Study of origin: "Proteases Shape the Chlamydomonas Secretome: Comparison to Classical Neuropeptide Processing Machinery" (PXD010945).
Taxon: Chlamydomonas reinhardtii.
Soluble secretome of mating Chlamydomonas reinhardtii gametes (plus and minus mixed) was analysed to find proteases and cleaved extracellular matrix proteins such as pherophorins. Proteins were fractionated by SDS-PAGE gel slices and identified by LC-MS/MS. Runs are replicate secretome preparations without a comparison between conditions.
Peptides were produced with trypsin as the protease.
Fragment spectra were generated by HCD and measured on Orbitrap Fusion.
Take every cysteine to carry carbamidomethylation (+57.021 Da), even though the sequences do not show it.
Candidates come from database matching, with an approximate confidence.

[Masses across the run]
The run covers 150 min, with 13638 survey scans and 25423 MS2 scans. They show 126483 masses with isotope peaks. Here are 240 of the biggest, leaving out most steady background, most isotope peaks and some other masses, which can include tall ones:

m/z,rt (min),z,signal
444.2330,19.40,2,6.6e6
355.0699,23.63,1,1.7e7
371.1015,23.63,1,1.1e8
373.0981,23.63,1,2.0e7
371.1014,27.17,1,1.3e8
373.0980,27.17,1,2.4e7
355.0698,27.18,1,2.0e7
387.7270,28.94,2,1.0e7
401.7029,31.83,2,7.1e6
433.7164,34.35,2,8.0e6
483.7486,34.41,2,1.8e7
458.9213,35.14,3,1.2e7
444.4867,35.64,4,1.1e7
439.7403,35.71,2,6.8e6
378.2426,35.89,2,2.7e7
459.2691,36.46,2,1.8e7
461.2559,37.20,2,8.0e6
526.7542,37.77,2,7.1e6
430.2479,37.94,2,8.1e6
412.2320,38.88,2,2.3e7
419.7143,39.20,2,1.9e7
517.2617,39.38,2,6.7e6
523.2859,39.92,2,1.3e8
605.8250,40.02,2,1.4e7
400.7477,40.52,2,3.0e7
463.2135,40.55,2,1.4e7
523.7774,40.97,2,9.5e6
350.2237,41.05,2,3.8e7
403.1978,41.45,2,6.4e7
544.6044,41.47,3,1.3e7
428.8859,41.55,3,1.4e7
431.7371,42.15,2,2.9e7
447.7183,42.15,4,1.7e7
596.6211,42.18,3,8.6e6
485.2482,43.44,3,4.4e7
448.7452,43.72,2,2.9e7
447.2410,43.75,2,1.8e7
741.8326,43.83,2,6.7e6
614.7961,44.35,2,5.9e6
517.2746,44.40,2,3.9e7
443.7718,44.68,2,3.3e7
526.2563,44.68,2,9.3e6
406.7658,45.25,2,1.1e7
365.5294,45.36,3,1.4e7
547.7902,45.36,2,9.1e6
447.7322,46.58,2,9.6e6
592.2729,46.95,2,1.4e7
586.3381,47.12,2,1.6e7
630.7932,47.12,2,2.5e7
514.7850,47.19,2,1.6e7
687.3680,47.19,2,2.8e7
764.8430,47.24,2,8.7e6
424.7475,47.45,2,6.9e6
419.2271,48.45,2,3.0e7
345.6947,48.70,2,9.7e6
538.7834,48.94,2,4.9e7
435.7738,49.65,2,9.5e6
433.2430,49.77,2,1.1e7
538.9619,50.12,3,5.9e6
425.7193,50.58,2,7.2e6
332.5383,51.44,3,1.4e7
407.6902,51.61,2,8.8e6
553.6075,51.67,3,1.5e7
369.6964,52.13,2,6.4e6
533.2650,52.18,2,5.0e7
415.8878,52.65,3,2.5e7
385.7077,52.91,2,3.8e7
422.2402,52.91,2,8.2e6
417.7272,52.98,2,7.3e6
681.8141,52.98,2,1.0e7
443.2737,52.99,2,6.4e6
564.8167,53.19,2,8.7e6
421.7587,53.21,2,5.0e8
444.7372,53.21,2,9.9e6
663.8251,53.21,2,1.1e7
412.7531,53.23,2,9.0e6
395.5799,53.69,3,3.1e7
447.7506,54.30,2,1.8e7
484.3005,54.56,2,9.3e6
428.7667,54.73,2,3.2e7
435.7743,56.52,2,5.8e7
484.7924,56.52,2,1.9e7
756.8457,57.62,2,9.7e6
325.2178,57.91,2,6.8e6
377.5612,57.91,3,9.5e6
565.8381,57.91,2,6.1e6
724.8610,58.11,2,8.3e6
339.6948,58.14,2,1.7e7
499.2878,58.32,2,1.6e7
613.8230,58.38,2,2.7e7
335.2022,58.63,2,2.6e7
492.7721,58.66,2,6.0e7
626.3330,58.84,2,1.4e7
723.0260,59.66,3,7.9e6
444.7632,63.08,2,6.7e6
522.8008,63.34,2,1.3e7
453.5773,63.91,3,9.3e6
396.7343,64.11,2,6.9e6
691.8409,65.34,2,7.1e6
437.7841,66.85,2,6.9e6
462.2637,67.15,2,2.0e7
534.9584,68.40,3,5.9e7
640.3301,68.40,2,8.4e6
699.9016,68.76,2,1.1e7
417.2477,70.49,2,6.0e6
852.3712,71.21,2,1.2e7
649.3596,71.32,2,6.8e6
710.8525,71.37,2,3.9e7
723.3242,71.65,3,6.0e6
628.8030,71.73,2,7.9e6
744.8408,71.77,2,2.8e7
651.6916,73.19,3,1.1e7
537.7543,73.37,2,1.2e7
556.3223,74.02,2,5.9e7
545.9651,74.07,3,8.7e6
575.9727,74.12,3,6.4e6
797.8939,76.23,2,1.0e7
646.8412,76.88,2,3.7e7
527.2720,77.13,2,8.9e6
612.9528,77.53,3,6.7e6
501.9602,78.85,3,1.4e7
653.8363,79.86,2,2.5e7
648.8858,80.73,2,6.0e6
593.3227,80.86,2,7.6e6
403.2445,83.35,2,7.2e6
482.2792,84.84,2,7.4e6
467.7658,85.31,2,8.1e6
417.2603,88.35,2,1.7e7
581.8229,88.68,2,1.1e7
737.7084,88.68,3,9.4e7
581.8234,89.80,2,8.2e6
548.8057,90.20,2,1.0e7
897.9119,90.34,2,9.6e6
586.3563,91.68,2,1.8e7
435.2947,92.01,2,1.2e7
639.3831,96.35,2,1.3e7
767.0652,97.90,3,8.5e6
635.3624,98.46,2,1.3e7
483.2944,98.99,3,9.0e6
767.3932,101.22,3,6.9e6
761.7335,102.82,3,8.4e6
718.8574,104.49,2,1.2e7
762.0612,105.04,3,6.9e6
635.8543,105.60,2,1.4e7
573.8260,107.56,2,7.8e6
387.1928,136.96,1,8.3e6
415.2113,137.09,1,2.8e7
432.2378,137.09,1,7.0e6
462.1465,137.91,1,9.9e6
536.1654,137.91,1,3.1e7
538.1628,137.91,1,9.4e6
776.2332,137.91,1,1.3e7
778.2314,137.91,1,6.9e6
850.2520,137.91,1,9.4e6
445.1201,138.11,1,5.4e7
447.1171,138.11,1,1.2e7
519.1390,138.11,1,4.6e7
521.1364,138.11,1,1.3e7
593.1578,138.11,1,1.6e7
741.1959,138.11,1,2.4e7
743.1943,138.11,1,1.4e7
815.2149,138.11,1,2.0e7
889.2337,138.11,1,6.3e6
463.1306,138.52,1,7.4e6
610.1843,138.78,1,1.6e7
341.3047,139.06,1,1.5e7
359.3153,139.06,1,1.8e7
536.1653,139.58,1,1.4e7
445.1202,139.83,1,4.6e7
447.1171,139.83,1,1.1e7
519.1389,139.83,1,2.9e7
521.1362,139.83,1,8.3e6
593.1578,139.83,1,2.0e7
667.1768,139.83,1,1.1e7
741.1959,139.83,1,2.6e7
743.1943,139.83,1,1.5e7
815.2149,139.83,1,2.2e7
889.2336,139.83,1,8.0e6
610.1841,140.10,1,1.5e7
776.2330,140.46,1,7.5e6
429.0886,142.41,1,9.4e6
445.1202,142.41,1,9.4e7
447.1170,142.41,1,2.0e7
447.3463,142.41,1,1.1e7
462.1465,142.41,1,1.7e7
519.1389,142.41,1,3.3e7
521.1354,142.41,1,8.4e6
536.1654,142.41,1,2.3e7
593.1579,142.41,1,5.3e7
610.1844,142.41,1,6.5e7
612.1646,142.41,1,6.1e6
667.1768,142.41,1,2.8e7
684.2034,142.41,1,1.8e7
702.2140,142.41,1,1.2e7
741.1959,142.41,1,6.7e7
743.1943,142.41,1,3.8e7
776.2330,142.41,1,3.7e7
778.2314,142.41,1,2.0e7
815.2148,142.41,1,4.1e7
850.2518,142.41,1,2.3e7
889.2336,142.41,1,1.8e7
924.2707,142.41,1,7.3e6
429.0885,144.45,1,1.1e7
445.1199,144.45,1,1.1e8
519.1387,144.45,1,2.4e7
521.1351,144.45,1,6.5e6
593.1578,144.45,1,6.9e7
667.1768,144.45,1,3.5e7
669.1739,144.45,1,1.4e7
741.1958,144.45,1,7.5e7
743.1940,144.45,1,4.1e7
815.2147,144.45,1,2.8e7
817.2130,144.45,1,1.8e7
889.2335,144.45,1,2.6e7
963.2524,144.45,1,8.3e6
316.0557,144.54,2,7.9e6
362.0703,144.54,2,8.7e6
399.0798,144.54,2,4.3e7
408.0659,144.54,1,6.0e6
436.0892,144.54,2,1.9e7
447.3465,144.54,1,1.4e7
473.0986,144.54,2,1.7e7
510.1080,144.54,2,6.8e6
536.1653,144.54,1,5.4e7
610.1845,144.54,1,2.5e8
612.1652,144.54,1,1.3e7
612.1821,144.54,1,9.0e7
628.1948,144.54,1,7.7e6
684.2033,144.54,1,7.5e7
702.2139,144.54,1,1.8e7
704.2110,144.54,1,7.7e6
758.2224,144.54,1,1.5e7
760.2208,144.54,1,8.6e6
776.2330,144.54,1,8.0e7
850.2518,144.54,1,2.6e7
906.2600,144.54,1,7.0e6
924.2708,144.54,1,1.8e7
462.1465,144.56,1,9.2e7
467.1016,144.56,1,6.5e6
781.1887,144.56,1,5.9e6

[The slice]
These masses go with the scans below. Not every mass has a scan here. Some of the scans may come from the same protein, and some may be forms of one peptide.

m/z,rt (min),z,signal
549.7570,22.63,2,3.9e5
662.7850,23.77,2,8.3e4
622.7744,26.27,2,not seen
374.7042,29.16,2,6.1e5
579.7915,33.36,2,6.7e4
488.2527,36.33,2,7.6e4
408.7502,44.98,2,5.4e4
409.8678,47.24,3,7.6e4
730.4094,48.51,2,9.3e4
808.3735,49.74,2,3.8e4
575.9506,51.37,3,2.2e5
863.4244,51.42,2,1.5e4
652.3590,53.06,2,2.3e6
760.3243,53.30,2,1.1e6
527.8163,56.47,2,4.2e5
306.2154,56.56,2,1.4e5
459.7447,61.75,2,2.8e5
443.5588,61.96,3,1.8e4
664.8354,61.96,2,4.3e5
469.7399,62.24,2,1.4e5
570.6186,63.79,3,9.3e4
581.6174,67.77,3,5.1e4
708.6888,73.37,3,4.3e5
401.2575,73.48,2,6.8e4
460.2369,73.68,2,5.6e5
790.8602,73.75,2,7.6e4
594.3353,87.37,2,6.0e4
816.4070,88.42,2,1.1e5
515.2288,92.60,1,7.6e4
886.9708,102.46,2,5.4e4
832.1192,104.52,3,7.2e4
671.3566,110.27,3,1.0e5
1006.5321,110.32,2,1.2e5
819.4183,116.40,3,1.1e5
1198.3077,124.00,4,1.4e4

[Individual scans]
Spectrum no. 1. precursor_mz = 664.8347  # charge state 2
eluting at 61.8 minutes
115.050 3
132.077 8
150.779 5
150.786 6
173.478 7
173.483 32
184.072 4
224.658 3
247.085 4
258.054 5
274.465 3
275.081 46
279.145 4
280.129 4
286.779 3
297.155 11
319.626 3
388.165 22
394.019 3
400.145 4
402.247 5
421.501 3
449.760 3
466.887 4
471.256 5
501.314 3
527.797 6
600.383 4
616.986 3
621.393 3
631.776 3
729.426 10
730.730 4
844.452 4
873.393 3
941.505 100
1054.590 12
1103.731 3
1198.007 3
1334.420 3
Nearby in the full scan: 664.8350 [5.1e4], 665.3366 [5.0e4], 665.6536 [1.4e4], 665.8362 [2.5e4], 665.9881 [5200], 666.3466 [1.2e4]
Peak identities: 247.085 (a2), 258.054 (b2-NH3), 275.081 (b2), 388.165 (b3), 402.247 (y3), 471.256 (y8²⁺), 501.314 (y4), 527.797 (y9²⁺), 600.383 (y5), 729.426 (y6), 844.452 (y7), 941.505 (y8), 1054.590 (y9)
Peptide: NCLPDEVVVQR - 0.99

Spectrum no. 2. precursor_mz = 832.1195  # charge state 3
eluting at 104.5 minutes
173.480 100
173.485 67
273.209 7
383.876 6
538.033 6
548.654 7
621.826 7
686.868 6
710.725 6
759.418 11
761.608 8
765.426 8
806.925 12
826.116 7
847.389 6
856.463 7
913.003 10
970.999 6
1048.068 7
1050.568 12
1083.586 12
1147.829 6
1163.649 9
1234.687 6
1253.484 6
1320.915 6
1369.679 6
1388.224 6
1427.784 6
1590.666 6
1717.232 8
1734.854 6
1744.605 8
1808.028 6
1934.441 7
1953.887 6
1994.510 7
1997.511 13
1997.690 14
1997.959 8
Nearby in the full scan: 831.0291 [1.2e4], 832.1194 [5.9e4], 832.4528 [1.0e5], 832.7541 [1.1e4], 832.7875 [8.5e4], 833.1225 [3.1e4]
Peak identities: 765.426 (b8-H2O), 806.925 (y16²⁺), 826.116 (precursor-H2O³⁺), 856.463 (y17²⁺), 913.003 (y18²⁺), 1048.068 (y21²⁺), 1050.568 (y10), 1083.586 (y22²⁺), 1163.649 (y11), 1234.687 (y12)
Peptide: QTVAGNVLVGSYAALTNQGGLVHPK - 0.90

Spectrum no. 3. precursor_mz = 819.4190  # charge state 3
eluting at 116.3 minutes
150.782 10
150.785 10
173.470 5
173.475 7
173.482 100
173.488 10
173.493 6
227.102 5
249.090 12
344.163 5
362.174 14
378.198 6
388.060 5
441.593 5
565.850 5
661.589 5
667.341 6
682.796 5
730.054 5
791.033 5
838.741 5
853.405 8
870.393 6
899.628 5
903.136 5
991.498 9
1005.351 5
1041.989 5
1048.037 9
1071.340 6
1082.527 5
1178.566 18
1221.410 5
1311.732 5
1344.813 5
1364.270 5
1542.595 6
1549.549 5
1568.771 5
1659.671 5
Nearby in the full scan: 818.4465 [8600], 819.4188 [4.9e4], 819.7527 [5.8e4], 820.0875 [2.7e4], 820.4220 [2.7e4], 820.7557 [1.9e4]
Peak identities: 249.090 (b2), 344.163 (b3-H2O), 362.174 (b3), 378.198 (y4), 667.341 (y7), 853.405 (y9), 991.498 (y19²⁺), 1048.037 (y20²⁺), 1178.566 (y12), 1311.732 (b12-CH4SO), 1568.771 (y15)
Peptide: M(+15.99)TILNSLVDKFPEVGEAFASGSK - 0.90

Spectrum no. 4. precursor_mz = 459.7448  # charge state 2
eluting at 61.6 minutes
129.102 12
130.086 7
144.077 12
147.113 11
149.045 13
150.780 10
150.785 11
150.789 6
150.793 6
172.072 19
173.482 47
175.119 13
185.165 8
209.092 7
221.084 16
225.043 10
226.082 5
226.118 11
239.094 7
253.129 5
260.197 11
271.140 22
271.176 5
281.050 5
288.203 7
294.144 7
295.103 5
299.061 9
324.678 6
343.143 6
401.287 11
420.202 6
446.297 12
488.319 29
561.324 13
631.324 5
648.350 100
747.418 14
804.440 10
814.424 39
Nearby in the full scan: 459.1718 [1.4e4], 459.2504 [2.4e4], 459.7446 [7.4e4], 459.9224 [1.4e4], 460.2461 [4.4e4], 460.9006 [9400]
Peak identities: 144.077 (a2), 172.072 (b2), 175.119 (y1), 253.129 (b3-H2O), 271.140 (b3), 271.176 (y2-NH3), 288.203 (y2), 324.678 (y5²⁺), 401.287 (y3), 488.319 (y4), 631.324 (y5-NH3), 648.350 (y5), 747.418 (y6), 804.440 (y7)
Peptide: NGVCSLLR - 0.99

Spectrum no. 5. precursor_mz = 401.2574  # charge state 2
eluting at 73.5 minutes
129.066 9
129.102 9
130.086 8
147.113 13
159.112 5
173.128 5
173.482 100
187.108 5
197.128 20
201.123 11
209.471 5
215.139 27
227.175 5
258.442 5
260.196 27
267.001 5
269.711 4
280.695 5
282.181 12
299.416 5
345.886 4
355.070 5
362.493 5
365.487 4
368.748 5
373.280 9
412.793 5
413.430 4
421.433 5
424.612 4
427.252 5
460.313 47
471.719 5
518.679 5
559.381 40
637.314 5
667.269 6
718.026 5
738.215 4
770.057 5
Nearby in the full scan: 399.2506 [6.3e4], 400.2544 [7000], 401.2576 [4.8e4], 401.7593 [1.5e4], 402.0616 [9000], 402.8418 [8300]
Peak identities: 129.102 (y1-H2O), 130.086 (y1-NH3), 147.113 (y1), 215.139 (a2), 260.196 (y2), 373.280 (y3), 460.313 (y4), 559.381 (y5)
Peptide: EIVSLLK - 0.99

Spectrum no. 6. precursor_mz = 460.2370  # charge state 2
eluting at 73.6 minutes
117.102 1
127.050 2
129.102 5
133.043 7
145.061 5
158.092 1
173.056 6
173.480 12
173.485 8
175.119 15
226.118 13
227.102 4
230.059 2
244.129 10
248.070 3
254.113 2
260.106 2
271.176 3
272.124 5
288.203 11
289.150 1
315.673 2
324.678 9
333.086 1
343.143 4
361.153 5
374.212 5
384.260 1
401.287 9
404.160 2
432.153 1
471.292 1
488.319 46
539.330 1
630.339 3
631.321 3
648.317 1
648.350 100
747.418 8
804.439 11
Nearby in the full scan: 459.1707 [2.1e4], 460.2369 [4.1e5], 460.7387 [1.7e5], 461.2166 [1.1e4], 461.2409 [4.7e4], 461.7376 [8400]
Relative to scan 4, this peptide measures about 0.98 Da heavier. Shared peaks include scan 4's y1, y2, y3, y4, y5, y5²⁺, y6 and y7. Shifted by that mass: scan 4's b2 to 173.056, b3 to 272.124.
Peak identities: 133.043 (Imm-C(cam)), 145.061 (a2), 158.092 (y1-NH3), 173.056 (b2), 175.119 (y1), 230.059 (int(CS-H2O)), 244.129 (a3), 248.070 (int(CS)), 254.113 (b3-H2O), 260.106 (int(VC)), 271.176 (y2-NH3), 272.124 (b3), 288.203 (y2), 315.673 (y5-H2O²⁺), 324.678 (y5²⁺), 343.143 (int(CSL-H2O)), 361.153 (int(CSL)), 374.212 (y6²⁺), 384.260 (y3-NH3), 401.287 (y3), 404.160 (a4), 432.153 (b4), 471.292 (y4-NH3), 488.319 (y4), 630.339 (y5-H2O), 631.321 (y5-NH3), 648.350 (y5), 747.418 (y6), 804.439 (y7)
Peptide: N(+0.98)GVCSLLR - 0.99

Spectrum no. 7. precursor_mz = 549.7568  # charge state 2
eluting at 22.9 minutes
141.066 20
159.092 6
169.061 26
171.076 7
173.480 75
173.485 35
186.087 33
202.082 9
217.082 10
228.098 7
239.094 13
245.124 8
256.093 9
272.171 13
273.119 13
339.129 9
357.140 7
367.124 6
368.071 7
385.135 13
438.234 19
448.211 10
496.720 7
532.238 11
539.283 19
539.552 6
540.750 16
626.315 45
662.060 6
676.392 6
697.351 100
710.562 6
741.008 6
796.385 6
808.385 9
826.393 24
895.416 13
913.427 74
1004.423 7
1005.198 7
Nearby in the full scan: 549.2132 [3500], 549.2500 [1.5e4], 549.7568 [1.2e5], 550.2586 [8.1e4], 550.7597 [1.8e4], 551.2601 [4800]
Peak identities: 169.061 (b2-NH3), 186.087 (b2), 202.082 (int(NS)), 217.082 (int(SE)), 245.124 (a3), 256.093 (b3-NH3), 273.119 (b3), 385.135 (b4-NH3), 438.234 (y4), 448.211 (y9-H2O²⁺), 539.283 (y5), 540.750 (precursor-H2O²⁺), 626.315 (y6), 697.351 (y7), 808.385 (y8-H2O), 826.393 (y8), 895.416 (y9-H2O), 913.427 (y9)
Peptide: ANSEASTGSFK - 0.99

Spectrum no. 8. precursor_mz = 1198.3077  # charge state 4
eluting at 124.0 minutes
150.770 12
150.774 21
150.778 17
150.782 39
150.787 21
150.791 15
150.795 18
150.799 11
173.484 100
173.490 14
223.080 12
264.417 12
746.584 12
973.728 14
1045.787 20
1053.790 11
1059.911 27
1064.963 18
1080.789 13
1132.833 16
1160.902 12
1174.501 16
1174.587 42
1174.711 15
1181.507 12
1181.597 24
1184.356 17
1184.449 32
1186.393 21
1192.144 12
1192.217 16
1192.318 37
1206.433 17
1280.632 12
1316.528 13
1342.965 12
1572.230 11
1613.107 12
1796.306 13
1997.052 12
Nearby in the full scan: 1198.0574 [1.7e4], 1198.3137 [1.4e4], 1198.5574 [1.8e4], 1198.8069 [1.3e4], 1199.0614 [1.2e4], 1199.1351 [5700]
Peak identities: none made
Peptide: no reliable match

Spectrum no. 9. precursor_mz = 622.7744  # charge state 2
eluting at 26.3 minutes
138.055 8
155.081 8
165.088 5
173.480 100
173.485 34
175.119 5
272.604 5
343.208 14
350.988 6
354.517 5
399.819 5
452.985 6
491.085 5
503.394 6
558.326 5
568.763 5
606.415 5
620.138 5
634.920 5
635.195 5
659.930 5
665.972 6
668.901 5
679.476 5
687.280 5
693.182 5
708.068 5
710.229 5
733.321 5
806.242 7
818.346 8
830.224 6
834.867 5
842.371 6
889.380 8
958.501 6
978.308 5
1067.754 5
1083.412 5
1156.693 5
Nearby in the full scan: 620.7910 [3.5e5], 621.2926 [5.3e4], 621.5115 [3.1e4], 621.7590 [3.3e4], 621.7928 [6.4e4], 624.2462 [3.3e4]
Peak identities: 155.081 (b2), 175.119 (y1), 343.208 (y3), 818.346 (y7), 889.380 (y8)
Peptide: GPEAAACEDPAR via the M+1 peak - 0.85

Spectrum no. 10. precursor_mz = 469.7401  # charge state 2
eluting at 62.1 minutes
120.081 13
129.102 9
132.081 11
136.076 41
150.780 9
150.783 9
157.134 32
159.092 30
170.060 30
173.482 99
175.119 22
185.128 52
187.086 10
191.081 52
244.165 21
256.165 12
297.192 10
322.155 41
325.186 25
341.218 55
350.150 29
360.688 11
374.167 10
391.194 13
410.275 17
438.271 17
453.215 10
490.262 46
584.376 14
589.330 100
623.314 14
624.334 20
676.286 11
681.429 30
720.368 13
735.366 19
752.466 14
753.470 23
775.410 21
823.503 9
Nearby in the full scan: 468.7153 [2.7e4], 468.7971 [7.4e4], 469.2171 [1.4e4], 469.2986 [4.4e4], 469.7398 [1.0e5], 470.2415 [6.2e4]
Peak identities: 136.076 (Imm-Y), 159.092 (Imm-W), 175.119 (y1), 322.155 (a2), 350.150 (b2), 374.167 (y3-NH3), 391.194 (y3), 490.262 (y4), 589.330 (y5), 775.410 (y6)
Peptide: YWVVTDR - 0.99
Further peaks fit a co-eluting peptide: LAAPGAVLPK/2 at m/z 468.80, with 185.128 (b2), 244.165 (y2), 256.165 (b3), 584.376 (y6), 681.429 (y7), 752.466 (y8), 823.503 (y9)

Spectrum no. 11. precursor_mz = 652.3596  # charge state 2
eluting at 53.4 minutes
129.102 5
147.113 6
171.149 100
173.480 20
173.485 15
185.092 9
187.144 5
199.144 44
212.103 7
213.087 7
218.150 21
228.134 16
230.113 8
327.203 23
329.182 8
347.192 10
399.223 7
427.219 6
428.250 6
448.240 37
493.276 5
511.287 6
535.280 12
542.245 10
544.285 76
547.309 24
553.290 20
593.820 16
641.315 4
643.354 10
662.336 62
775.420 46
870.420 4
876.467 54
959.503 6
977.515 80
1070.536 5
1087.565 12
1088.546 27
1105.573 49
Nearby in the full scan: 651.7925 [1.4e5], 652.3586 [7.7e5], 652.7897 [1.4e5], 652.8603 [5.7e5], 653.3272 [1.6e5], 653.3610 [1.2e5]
Peak identities: 129.102 (y1-H2O), 147.113 (y1), 171.149 (a2), 199.144 (b2), 212.103 (int(QT-H2O)), 218.150 (y2), 228.134 (int(VQ)), 230.113 (int(QT)), 327.203 (b3), 329.182 (y3-H2O), 347.192 (y3), 428.250 (b4), 448.240 (y4), 511.287 (b5-H2O), 544.285 (y10-H2O²⁺), 547.309 (y5), 553.290 (y10²⁺), 593.820 (y11-H2O²⁺), 643.354 (precursor-H2O²⁺), 662.336 (y6), 775.420 (y7), 876.467 (y8), 959.503 (y9-H2O), 977.515 (y9), 1087.565 (y10-H2O), 1088.546 (y10-NH3), 1105.573 (y10)
Peptide: VVQTTIDVTEAK - 0.99

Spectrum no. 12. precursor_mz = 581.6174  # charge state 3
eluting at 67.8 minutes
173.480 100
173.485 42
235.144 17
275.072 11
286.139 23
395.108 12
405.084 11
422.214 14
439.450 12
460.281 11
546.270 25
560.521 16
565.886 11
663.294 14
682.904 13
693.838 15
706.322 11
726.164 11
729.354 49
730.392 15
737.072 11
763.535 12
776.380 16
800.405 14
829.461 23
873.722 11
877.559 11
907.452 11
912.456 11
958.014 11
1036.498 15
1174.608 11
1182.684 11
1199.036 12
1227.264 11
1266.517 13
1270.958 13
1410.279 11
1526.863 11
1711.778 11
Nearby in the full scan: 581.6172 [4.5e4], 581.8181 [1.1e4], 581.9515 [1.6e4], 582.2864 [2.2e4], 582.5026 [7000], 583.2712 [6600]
Peak identities: 286.139 (b3), 663.294 (y7), 693.838 (y14²⁺), 729.354 (y15²⁺), 776.380 (y8), 1036.498 (y10)
Peptide: DGLAGGHVIM(+15.99)LGADDASK - 0.90

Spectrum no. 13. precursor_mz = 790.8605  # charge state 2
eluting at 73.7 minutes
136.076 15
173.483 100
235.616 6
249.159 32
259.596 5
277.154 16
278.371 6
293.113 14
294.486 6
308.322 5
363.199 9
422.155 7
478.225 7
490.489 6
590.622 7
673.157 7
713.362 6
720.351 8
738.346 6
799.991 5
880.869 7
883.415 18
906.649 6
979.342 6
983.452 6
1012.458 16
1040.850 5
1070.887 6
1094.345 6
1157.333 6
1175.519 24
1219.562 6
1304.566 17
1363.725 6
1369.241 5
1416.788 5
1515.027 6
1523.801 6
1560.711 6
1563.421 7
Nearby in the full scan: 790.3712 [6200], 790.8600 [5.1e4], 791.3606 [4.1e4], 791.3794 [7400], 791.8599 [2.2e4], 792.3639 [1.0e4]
Peak identities: 136.076 (Imm-Y), 249.159 (a2), 277.154 (b2), 363.199 (y3), 422.155 (int(EYE)), 478.225 (y4), 720.351 (y6), 883.415 (y7), 1012.458 (y8), 1175.519 (y9), 1304.566 (y10)
Peptide: LYEYEYELDSTR - 0.99

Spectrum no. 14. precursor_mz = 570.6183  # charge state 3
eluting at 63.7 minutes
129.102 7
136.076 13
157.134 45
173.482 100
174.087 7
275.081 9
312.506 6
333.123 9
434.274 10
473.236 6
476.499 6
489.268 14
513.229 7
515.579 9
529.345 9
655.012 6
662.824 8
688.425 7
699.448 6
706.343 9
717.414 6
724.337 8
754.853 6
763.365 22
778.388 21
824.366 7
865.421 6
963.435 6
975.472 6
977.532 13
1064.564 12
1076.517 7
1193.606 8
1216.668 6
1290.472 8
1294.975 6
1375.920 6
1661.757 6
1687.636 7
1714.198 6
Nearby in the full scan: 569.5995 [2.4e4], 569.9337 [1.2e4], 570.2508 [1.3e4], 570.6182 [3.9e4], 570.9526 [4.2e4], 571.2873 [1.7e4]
Peak identities: 129.102 (y1-H2O), 136.076 (Imm-Y), 157.134 (a2), 333.123 (int(NSM)), 489.268 (y8²⁺), 662.824 (y11²⁺), 706.343 (y12²⁺), 717.414 (y6), 754.853 (y13-NH3²⁺), 763.365 (y13²⁺), 977.532 (y8), 1064.564 (y9), 1193.606 (y10)
Peptide: ALNSMESPYAEELKK - 0.99

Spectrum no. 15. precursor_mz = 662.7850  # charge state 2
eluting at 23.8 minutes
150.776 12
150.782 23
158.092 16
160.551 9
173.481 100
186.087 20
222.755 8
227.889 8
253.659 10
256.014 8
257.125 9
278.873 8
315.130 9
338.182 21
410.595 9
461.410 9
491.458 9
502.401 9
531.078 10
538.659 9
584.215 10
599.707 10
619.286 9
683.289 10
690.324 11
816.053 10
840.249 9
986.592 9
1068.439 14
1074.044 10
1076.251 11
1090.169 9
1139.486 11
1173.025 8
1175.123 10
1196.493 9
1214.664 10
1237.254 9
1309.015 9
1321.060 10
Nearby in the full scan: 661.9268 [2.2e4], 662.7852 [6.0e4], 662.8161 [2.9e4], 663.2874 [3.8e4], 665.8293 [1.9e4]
Peak identities: 158.092 (a2), 186.087 (b2), 257.125 (b3), 584.215 (y4), 619.286 (y5-CH4SO), 683.289 (y5), 690.324 (y6-CH4SO), 1068.439 (y9), 1139.486 (y10)
Peptide: NAADQAAVDM(+15.99)M(+15.99)R - 0.90

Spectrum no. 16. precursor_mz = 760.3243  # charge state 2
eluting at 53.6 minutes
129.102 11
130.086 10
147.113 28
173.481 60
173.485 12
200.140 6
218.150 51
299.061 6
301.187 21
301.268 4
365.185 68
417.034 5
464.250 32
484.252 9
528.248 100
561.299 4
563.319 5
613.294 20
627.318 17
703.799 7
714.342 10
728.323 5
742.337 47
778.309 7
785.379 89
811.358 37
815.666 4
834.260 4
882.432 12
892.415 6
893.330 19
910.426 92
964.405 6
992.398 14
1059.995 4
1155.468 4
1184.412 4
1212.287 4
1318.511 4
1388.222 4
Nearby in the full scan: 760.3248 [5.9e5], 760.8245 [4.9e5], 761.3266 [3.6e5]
Peak identities: none made
Peptide: unidentified

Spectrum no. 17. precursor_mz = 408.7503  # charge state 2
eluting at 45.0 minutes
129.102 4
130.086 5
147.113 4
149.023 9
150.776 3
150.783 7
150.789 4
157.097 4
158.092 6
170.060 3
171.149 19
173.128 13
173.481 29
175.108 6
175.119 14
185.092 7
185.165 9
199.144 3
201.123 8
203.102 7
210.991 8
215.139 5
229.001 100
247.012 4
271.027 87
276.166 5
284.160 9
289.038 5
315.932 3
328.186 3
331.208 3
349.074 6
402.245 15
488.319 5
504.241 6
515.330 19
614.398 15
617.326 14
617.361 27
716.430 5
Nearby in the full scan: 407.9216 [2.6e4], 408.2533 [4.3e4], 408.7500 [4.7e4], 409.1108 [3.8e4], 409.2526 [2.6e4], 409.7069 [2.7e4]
Peak identities: 158.092 (y1-NH3), 175.108 (a2), 175.119 (y1), 185.092 (b2-H2O), 203.102 (b2), 284.160 (b3-H2O), 331.208 (y3), 402.245 (y4), 515.330 (y5), 614.398 (y6)
Peptide: TTVLAGVR - 0.99

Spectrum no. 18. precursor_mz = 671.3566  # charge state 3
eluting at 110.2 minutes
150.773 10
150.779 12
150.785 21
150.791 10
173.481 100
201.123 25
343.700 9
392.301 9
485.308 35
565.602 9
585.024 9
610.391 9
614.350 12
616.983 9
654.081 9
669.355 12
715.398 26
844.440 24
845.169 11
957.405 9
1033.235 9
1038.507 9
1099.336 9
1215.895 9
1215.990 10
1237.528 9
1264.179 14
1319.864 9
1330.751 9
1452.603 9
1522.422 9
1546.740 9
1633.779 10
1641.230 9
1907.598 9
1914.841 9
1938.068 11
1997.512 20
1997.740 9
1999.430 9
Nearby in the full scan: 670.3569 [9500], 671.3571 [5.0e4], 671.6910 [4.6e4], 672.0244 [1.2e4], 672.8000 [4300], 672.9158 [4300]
Peak identities: 201.123 (a2), 485.308 (y5), 614.350 (y6), 669.355 (b6), 715.398 (y7), 844.440 (y8), 1038.507 (b10-NH3)
Peptide: DINLNVVSAEIETEGPLAK - 0.90

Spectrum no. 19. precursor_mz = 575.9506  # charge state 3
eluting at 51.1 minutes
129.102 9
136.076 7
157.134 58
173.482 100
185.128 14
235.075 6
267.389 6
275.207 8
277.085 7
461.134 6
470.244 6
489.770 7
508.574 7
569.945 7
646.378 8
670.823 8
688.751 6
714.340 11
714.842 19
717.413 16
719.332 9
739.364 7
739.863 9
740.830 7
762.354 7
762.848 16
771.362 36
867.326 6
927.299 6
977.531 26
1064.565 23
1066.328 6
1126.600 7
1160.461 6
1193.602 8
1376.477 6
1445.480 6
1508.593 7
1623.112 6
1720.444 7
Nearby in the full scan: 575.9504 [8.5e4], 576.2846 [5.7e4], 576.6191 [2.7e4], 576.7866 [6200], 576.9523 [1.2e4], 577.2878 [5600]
Relative to scan 14, the neutral mass is about 16.00 Da heavier. Recurring here: scan 14's y6, y8, y9 and y10. Shifted by that mass, divided by the ion's charge: that scan's y11²⁺ to 670.823, y12²⁺ to 714.340, y13²⁺ to 771.362.
Peak identities: 129.102 (y1-H2O), 136.076 (Imm-Y), 157.134 (a2), 185.128 (b2), 235.075 (int(SM(+15.99))), 275.207 (y2), 277.085 (int(M(+15.99)E)), 569.945 (precursor-H2O³⁺), 646.378 (y5), 670.823 (y11²⁺), 714.340 (y12²⁺), 714.842 (y12²⁺+i), 717.413 (y6), 739.364 (y13-CH4SO²⁺), 739.863 (y13-CH4SO²⁺+i), 762.354 (y13-H2O²⁺), 762.848 (y13-NH3²⁺), 771.362 (y13²⁺), 977.531 (y8), 1064.565 (y9), 1193.602 (y10)
Peptide: ALNSM(+15.99)ESPYAEELKK - 0.99

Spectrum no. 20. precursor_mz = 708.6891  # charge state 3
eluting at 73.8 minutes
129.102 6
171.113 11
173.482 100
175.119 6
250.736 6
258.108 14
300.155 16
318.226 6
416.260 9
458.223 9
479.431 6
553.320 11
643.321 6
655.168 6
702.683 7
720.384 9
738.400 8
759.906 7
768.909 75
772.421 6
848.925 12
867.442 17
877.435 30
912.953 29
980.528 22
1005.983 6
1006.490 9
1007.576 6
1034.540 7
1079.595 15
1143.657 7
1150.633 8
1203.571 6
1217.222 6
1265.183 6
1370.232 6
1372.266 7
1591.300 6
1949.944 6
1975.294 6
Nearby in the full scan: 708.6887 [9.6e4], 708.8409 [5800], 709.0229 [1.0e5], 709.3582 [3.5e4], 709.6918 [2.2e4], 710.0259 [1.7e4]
Peak identities: 171.113 (b2), 175.119 (y1), 258.108 (int(GEA)), 300.155 (b3), 416.260 (y4), 458.223 (int(PSTTA)), 553.320 (y5), 702.683 (precursor-H2O³⁺), 720.384 (y14²⁺), 738.400 (y7), 759.906 (y15-H2O²⁺), 768.909 (y15²⁺), 848.925 (y16²⁺), 867.442 (y8), 877.435 (y17²⁺), 912.953 (y18²⁺), 980.528 (y9), 1005.983 (y20²⁺), 1006.490 (y20²⁺+i), 1079.595 (y10), 1150.633 (y11), 1949.944 (b20)
Peptide: IGEAGCPSTTAVLENAHGLAR - 0.99

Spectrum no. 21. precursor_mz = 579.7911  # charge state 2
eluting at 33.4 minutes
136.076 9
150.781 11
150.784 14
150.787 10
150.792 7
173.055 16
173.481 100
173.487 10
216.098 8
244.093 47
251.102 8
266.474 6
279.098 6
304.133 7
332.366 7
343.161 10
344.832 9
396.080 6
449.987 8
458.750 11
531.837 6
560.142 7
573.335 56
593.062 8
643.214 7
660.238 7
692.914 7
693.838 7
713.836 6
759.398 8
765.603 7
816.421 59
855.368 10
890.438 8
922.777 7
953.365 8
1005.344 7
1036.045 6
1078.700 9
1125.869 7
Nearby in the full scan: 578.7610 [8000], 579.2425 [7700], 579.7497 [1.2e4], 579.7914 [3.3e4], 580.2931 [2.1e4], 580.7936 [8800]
Peak identities: 173.055 (b2), 216.098 (a3), 244.093 (b3), 343.161 (b4), 573.335 (y5), 759.398 (y7), 816.421 (y8)
Peptide: DGAVGADPTVTR - 0.90

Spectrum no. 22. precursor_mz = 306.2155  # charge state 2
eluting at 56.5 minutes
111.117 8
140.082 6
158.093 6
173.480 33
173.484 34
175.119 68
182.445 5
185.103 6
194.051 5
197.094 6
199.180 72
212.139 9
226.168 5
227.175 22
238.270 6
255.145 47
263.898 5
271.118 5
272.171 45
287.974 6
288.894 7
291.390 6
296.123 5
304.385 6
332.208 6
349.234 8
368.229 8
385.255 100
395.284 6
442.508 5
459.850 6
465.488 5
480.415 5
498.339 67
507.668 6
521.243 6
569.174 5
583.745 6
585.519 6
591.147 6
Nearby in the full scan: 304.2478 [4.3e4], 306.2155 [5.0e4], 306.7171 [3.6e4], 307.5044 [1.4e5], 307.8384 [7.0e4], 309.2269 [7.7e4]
Peak identities: none made
Peptide: unknown

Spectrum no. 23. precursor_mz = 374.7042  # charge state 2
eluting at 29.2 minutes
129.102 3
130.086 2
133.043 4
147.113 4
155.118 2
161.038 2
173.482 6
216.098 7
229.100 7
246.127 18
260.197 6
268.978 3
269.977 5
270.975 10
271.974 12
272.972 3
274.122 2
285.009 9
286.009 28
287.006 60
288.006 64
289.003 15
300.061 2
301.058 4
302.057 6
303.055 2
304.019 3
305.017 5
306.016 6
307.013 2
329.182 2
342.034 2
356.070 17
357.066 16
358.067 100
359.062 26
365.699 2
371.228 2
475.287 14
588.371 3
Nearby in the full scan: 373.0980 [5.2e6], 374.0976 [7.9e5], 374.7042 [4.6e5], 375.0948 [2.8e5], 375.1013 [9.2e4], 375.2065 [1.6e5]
Peak identities: 129.102 (y1-H2O), 130.086 (y1-NH3), 133.043 (a1), 147.113 (y1), 246.127 (a2), 260.197 (y2), 274.122 (b2), 365.699 (precursor-H2O²⁺), 475.287 (y5), 588.371 (y6)
Peptide: CLGTGIK - 0.90

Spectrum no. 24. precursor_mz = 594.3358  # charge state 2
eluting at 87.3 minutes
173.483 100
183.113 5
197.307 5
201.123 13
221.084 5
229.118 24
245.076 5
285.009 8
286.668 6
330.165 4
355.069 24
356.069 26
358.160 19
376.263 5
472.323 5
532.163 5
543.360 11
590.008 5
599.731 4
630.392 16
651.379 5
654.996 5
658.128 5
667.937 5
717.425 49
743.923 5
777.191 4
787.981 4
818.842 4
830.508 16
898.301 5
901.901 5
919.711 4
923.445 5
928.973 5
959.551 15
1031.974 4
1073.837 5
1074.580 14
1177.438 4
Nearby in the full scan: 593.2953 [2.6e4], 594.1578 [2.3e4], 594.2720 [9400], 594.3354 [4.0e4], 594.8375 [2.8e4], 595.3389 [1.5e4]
Peak identities: 201.123 (a2), 229.118 (b2), 245.076 (int(DE)), 330.165 (a3), 358.160 (b3), 472.323 (y4), 543.360 (y5), 630.392 (y6), 717.425 (y7), 830.508 (y8), 959.551 (y9), 1074.580 (y10)
Peptide: IDELSSALALR - 0.99

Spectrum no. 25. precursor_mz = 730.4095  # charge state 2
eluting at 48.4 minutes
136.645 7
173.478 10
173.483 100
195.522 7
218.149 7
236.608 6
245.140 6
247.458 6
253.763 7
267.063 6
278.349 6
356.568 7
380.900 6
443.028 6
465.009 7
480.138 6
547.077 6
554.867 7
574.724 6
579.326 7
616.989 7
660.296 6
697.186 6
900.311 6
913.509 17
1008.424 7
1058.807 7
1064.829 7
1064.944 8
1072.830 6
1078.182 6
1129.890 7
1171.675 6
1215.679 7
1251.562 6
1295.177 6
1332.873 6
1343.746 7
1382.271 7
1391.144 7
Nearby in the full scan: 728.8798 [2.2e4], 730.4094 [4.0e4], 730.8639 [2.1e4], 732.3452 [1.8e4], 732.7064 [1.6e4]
Peak identities: 218.149 (y2), 913.509 (b8)
Peptide: RVVQTTIDVTEAK - 0.60

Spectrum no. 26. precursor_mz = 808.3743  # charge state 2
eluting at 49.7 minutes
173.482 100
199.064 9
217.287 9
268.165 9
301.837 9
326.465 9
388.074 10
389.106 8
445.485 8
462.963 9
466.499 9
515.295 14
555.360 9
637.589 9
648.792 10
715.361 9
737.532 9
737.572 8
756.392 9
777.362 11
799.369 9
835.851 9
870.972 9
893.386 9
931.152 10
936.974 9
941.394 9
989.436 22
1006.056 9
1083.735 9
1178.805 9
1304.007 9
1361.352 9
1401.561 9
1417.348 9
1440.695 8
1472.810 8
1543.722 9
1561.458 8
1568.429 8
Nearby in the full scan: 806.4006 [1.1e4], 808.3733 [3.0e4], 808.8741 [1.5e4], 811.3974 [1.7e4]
Peak identities: 515.295 (y5), 777.362 (y7), 799.369 (precursor-H2O²⁺), 989.436 (y9)
Peptide: GALAEANPDM(+15.99)DPVSGR - 0.60

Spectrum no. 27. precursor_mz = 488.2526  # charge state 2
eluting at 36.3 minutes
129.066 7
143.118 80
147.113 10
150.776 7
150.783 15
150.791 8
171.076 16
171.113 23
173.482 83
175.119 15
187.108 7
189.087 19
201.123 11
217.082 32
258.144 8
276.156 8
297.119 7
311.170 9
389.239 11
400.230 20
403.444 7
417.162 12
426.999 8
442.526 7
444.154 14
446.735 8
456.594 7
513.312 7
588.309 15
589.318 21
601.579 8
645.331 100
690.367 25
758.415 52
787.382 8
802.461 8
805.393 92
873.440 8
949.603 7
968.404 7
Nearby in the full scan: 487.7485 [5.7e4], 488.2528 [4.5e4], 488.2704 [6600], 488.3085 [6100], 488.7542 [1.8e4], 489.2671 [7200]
Peak identities: 143.118 (a2), 147.113 (y1), 171.113 (b2), 258.144 (a3), 276.156 (y2), 389.239 (y3), 417.162 (int(DTAE)), 589.318 (y5), 690.367 (y6), 787.382 (y7-H2O), 805.393 (y7)
Peptide: AVDTAELEK - 0.99

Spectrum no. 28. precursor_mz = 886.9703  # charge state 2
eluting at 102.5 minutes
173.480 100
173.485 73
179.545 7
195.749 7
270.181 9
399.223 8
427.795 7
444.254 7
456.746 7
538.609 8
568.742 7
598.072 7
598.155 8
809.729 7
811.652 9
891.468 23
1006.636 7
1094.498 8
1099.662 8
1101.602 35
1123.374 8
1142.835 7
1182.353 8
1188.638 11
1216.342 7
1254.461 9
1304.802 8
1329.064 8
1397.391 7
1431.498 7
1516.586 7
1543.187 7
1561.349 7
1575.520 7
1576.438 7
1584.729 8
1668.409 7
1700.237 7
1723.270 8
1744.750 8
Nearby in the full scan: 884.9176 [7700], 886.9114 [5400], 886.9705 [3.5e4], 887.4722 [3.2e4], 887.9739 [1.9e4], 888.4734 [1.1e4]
Peak identities: 270.181 (b3), 399.223 (b4), 891.468 (y9), 1101.602 (y11), 1188.638 (y12)
Peptide: VLGEWSPIPVTYAGGAR - 0.90

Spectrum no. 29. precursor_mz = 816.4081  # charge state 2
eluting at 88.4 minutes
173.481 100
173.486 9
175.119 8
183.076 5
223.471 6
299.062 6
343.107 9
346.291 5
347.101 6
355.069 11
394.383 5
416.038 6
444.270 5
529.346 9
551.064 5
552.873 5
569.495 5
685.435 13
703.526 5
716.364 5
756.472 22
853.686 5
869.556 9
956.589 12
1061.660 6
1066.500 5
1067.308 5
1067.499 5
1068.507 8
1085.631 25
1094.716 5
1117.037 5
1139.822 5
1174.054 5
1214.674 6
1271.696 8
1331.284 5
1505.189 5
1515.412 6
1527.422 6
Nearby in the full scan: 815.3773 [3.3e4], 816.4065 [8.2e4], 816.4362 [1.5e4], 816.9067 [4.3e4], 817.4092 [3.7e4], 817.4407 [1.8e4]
Peak identities: 175.119 (y1), 183.076 (b2-H2O), 343.107 (b3-H2O), 347.101 (int(CGE)), 529.346 (y4), 685.435 (y6), 716.364 (y13²⁺), 756.472 (y7), 869.556 (y8), 956.589 (y9), 1085.631 (y10), 1214.674 (y11), 1271.696 (y12)
Peptide: EACGEESLAGVQLLR - 0.99

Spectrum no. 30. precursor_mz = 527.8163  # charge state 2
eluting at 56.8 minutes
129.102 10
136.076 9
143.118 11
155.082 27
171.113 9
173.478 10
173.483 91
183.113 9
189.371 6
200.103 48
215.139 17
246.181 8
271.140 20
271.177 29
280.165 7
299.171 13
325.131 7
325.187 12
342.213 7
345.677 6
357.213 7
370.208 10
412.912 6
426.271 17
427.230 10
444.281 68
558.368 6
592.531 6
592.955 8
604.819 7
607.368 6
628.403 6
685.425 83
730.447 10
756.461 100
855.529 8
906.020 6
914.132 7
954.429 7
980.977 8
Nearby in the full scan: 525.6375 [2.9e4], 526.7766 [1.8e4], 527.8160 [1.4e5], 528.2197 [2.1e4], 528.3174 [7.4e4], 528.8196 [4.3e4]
Peak identities: 129.102 (y1-H2O), 143.118 (int(AV-CO)), 171.113 (int(AV)), 200.103 (b3), 246.181 (y2), 271.177 (a4), 299.171 (b4), 342.213 (a5), 370.208 (b5), 426.271 (y4-H2O), 427.230 (b6), 444.281 (y4), 628.403 (y6), 685.425 (y7), 756.461 (y8), 855.529 (y9)
Peptide: AGAVAGAIPTVK - 0.99

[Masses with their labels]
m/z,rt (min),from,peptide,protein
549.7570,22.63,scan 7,ANSEASTGSFK,Fructose-bisphosphate aldolase (A8JCY4)
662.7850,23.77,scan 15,NAADQAAVDM(+15.99)M(+15.99)R,"Fructose-1,6-bisphosphatase class II (A0A499Q5H8)"
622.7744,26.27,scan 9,GPEAAACEDPAR via the M+1 peak,Plastid lipid-associated protein/fibrillin conserved domain-containing protein (A0A2K3DQ63)
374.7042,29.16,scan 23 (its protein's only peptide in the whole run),CLGTGIK,Uncharacterized protein (A0A2K3E1B8) (rests on one peptide)
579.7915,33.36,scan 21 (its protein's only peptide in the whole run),DGAVGADPTVTR,Chorismate synthase (A0A2K3DVB7) (rests on one peptide)
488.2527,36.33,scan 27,AVDTAELEK,Uncharacterized protein (A0A2K3D2W6)
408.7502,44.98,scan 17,TTVLAGVR,Ribosomal RNA-processing protein 43 (A0A2K3DAH0)
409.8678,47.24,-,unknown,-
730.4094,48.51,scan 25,RVVQTTIDVTEAK (uncertain),"Uncharacterized protein (A8JCS8), if the peptide is right"
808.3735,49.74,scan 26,GALAEANPDM(+15.99)DPVSGR (uncertain),"Plastid lipid-associated protein/fibrillin conserved domain-containing protein (A0A2K3DQ63), if the peptide is right"
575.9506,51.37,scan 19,ALNSM(+15.99)ESPYAEELKK,Fructose-bisphosphate aldolase (A8JCY4)
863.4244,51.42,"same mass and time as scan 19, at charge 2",ALNSM(+15.99)ESPYAEELKK,Fructose-bisphosphate aldolase (A8JCY4)
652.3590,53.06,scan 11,VVQTTIDVTEAK,Uncharacterized protein (A8JCS8)
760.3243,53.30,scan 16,unknown,-
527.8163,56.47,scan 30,AGAVAGAIPTVK,Uncharacterized protein (A8JCS8)
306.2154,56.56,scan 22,unknown,-
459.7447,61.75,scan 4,NGVCSLLR,Uncharacterized protein (A8JCS8)
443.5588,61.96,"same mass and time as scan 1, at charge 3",NCLPDEVVVQR,EIF6
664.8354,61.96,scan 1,NCLPDEVVVQR,EIF6
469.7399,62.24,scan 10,YWVVTDR,"1-(5-phosphoribosyl)-5-[(5-phosphoribosylamino)methylideneamino] imidazole-4-carboxamide isomerase HISN3, chloroplastic (A8JDM6)"
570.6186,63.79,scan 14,ALNSMESPYAEELKK,Fructose-bisphosphate aldolase (A8JCY4)
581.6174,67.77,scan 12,DGLAGGHVIM(+15.99)LGADDASK,"1-(5-phosphoribosyl)-5-[(5-phosphoribosylamino)methylideneamino] imidazole-4-carboxamide isomerase HISN3, chloroplastic (A8JDM6)"
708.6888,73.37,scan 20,IGEAGCPSTTAVLENAHGLAR,Fructose-bisphosphate aldolase (A8JCY4)
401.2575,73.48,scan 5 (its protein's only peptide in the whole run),EIVSLLK,VHS domain-containing protein (A0A2K3D0P9) (rests on one peptide)
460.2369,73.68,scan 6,N(+0.98)GVCSLLR,Uncharacterized protein (A8JCS8)
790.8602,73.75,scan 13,LYEYEYELDSTR,PsbP C-terminal domain-containing protein (A0A2K3CV74)
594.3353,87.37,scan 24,IDELSSALALR,KLP1
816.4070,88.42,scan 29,EACGEESLAGVQLLR,PsbP C-terminal domain-containing protein (A0A2K3CV74)
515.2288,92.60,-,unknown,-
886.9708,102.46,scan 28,VLGEWSPIPVTYAGGAR,"1-(5-phosphoribosyl)-5-[(5-phosphoribosylamino)methylideneamino] imidazole-4-carboxamide isomerase HISN3, chloroplastic (A8JDM6)"
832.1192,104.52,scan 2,QTVAGNVLVGSYAALTNQGGLVHPK,EIF6
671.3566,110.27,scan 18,DINLNVVSAEIETEGPLAK,Uncharacterized protein (A8JCS8)
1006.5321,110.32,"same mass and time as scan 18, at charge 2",DINLNVVSAEIETEGPLAK,Uncharacterized protein (A8JCS8)
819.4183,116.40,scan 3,M(+15.99)TILNSLVDKFPEVGEAFASGSK,Uncharacterized protein (A8JCS8)
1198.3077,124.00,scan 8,unknown,-

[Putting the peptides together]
- Scans 1 and 2: 2 peptides of Eukaryotic translation initiation factor 6 (EIF6, A8HUE0). These scans cover residues 86-96 and 140-164 of its 245 residues.
- Scans 3, 4, 6, 11, 18 and 30: 5 peptides of Uncharacterized protein (CHLRE_01g061077v5, A8JCS8). These scans cover residues 59-70, 141-163, 178-197 and 216-234 of its 273 residues. Scan 25 may belong here too.
- Scans 7, 14, 19 and 20: 3 peptides of Fructose-bisphosphate aldolase (CHLRE_01g006950v5, A8JCY4). These scans cover residues 29-43, 178-198 and 359-369 of its 391 residues.
- Scans 10, 12 and 28: 3 peptides of 1-(5-phosphoribosyl)-5-[(5-phosphoribosylamino)methylideneamino] imidazole-4-carboxamide isomerase HISN3, chloroplastic (CHLRE_12g495300v5, A8JDM6). These scans cover residues 88-105, 183-189 and 234-250 of its 305 residues.
- Scans 13 and 29: 2 peptides of PsbP C-terminal domain-containing protein (CHLRE_16g678851v5, A0A2K3CV74). These scans cover residues 222-233 and 261-275 of its 285 residues.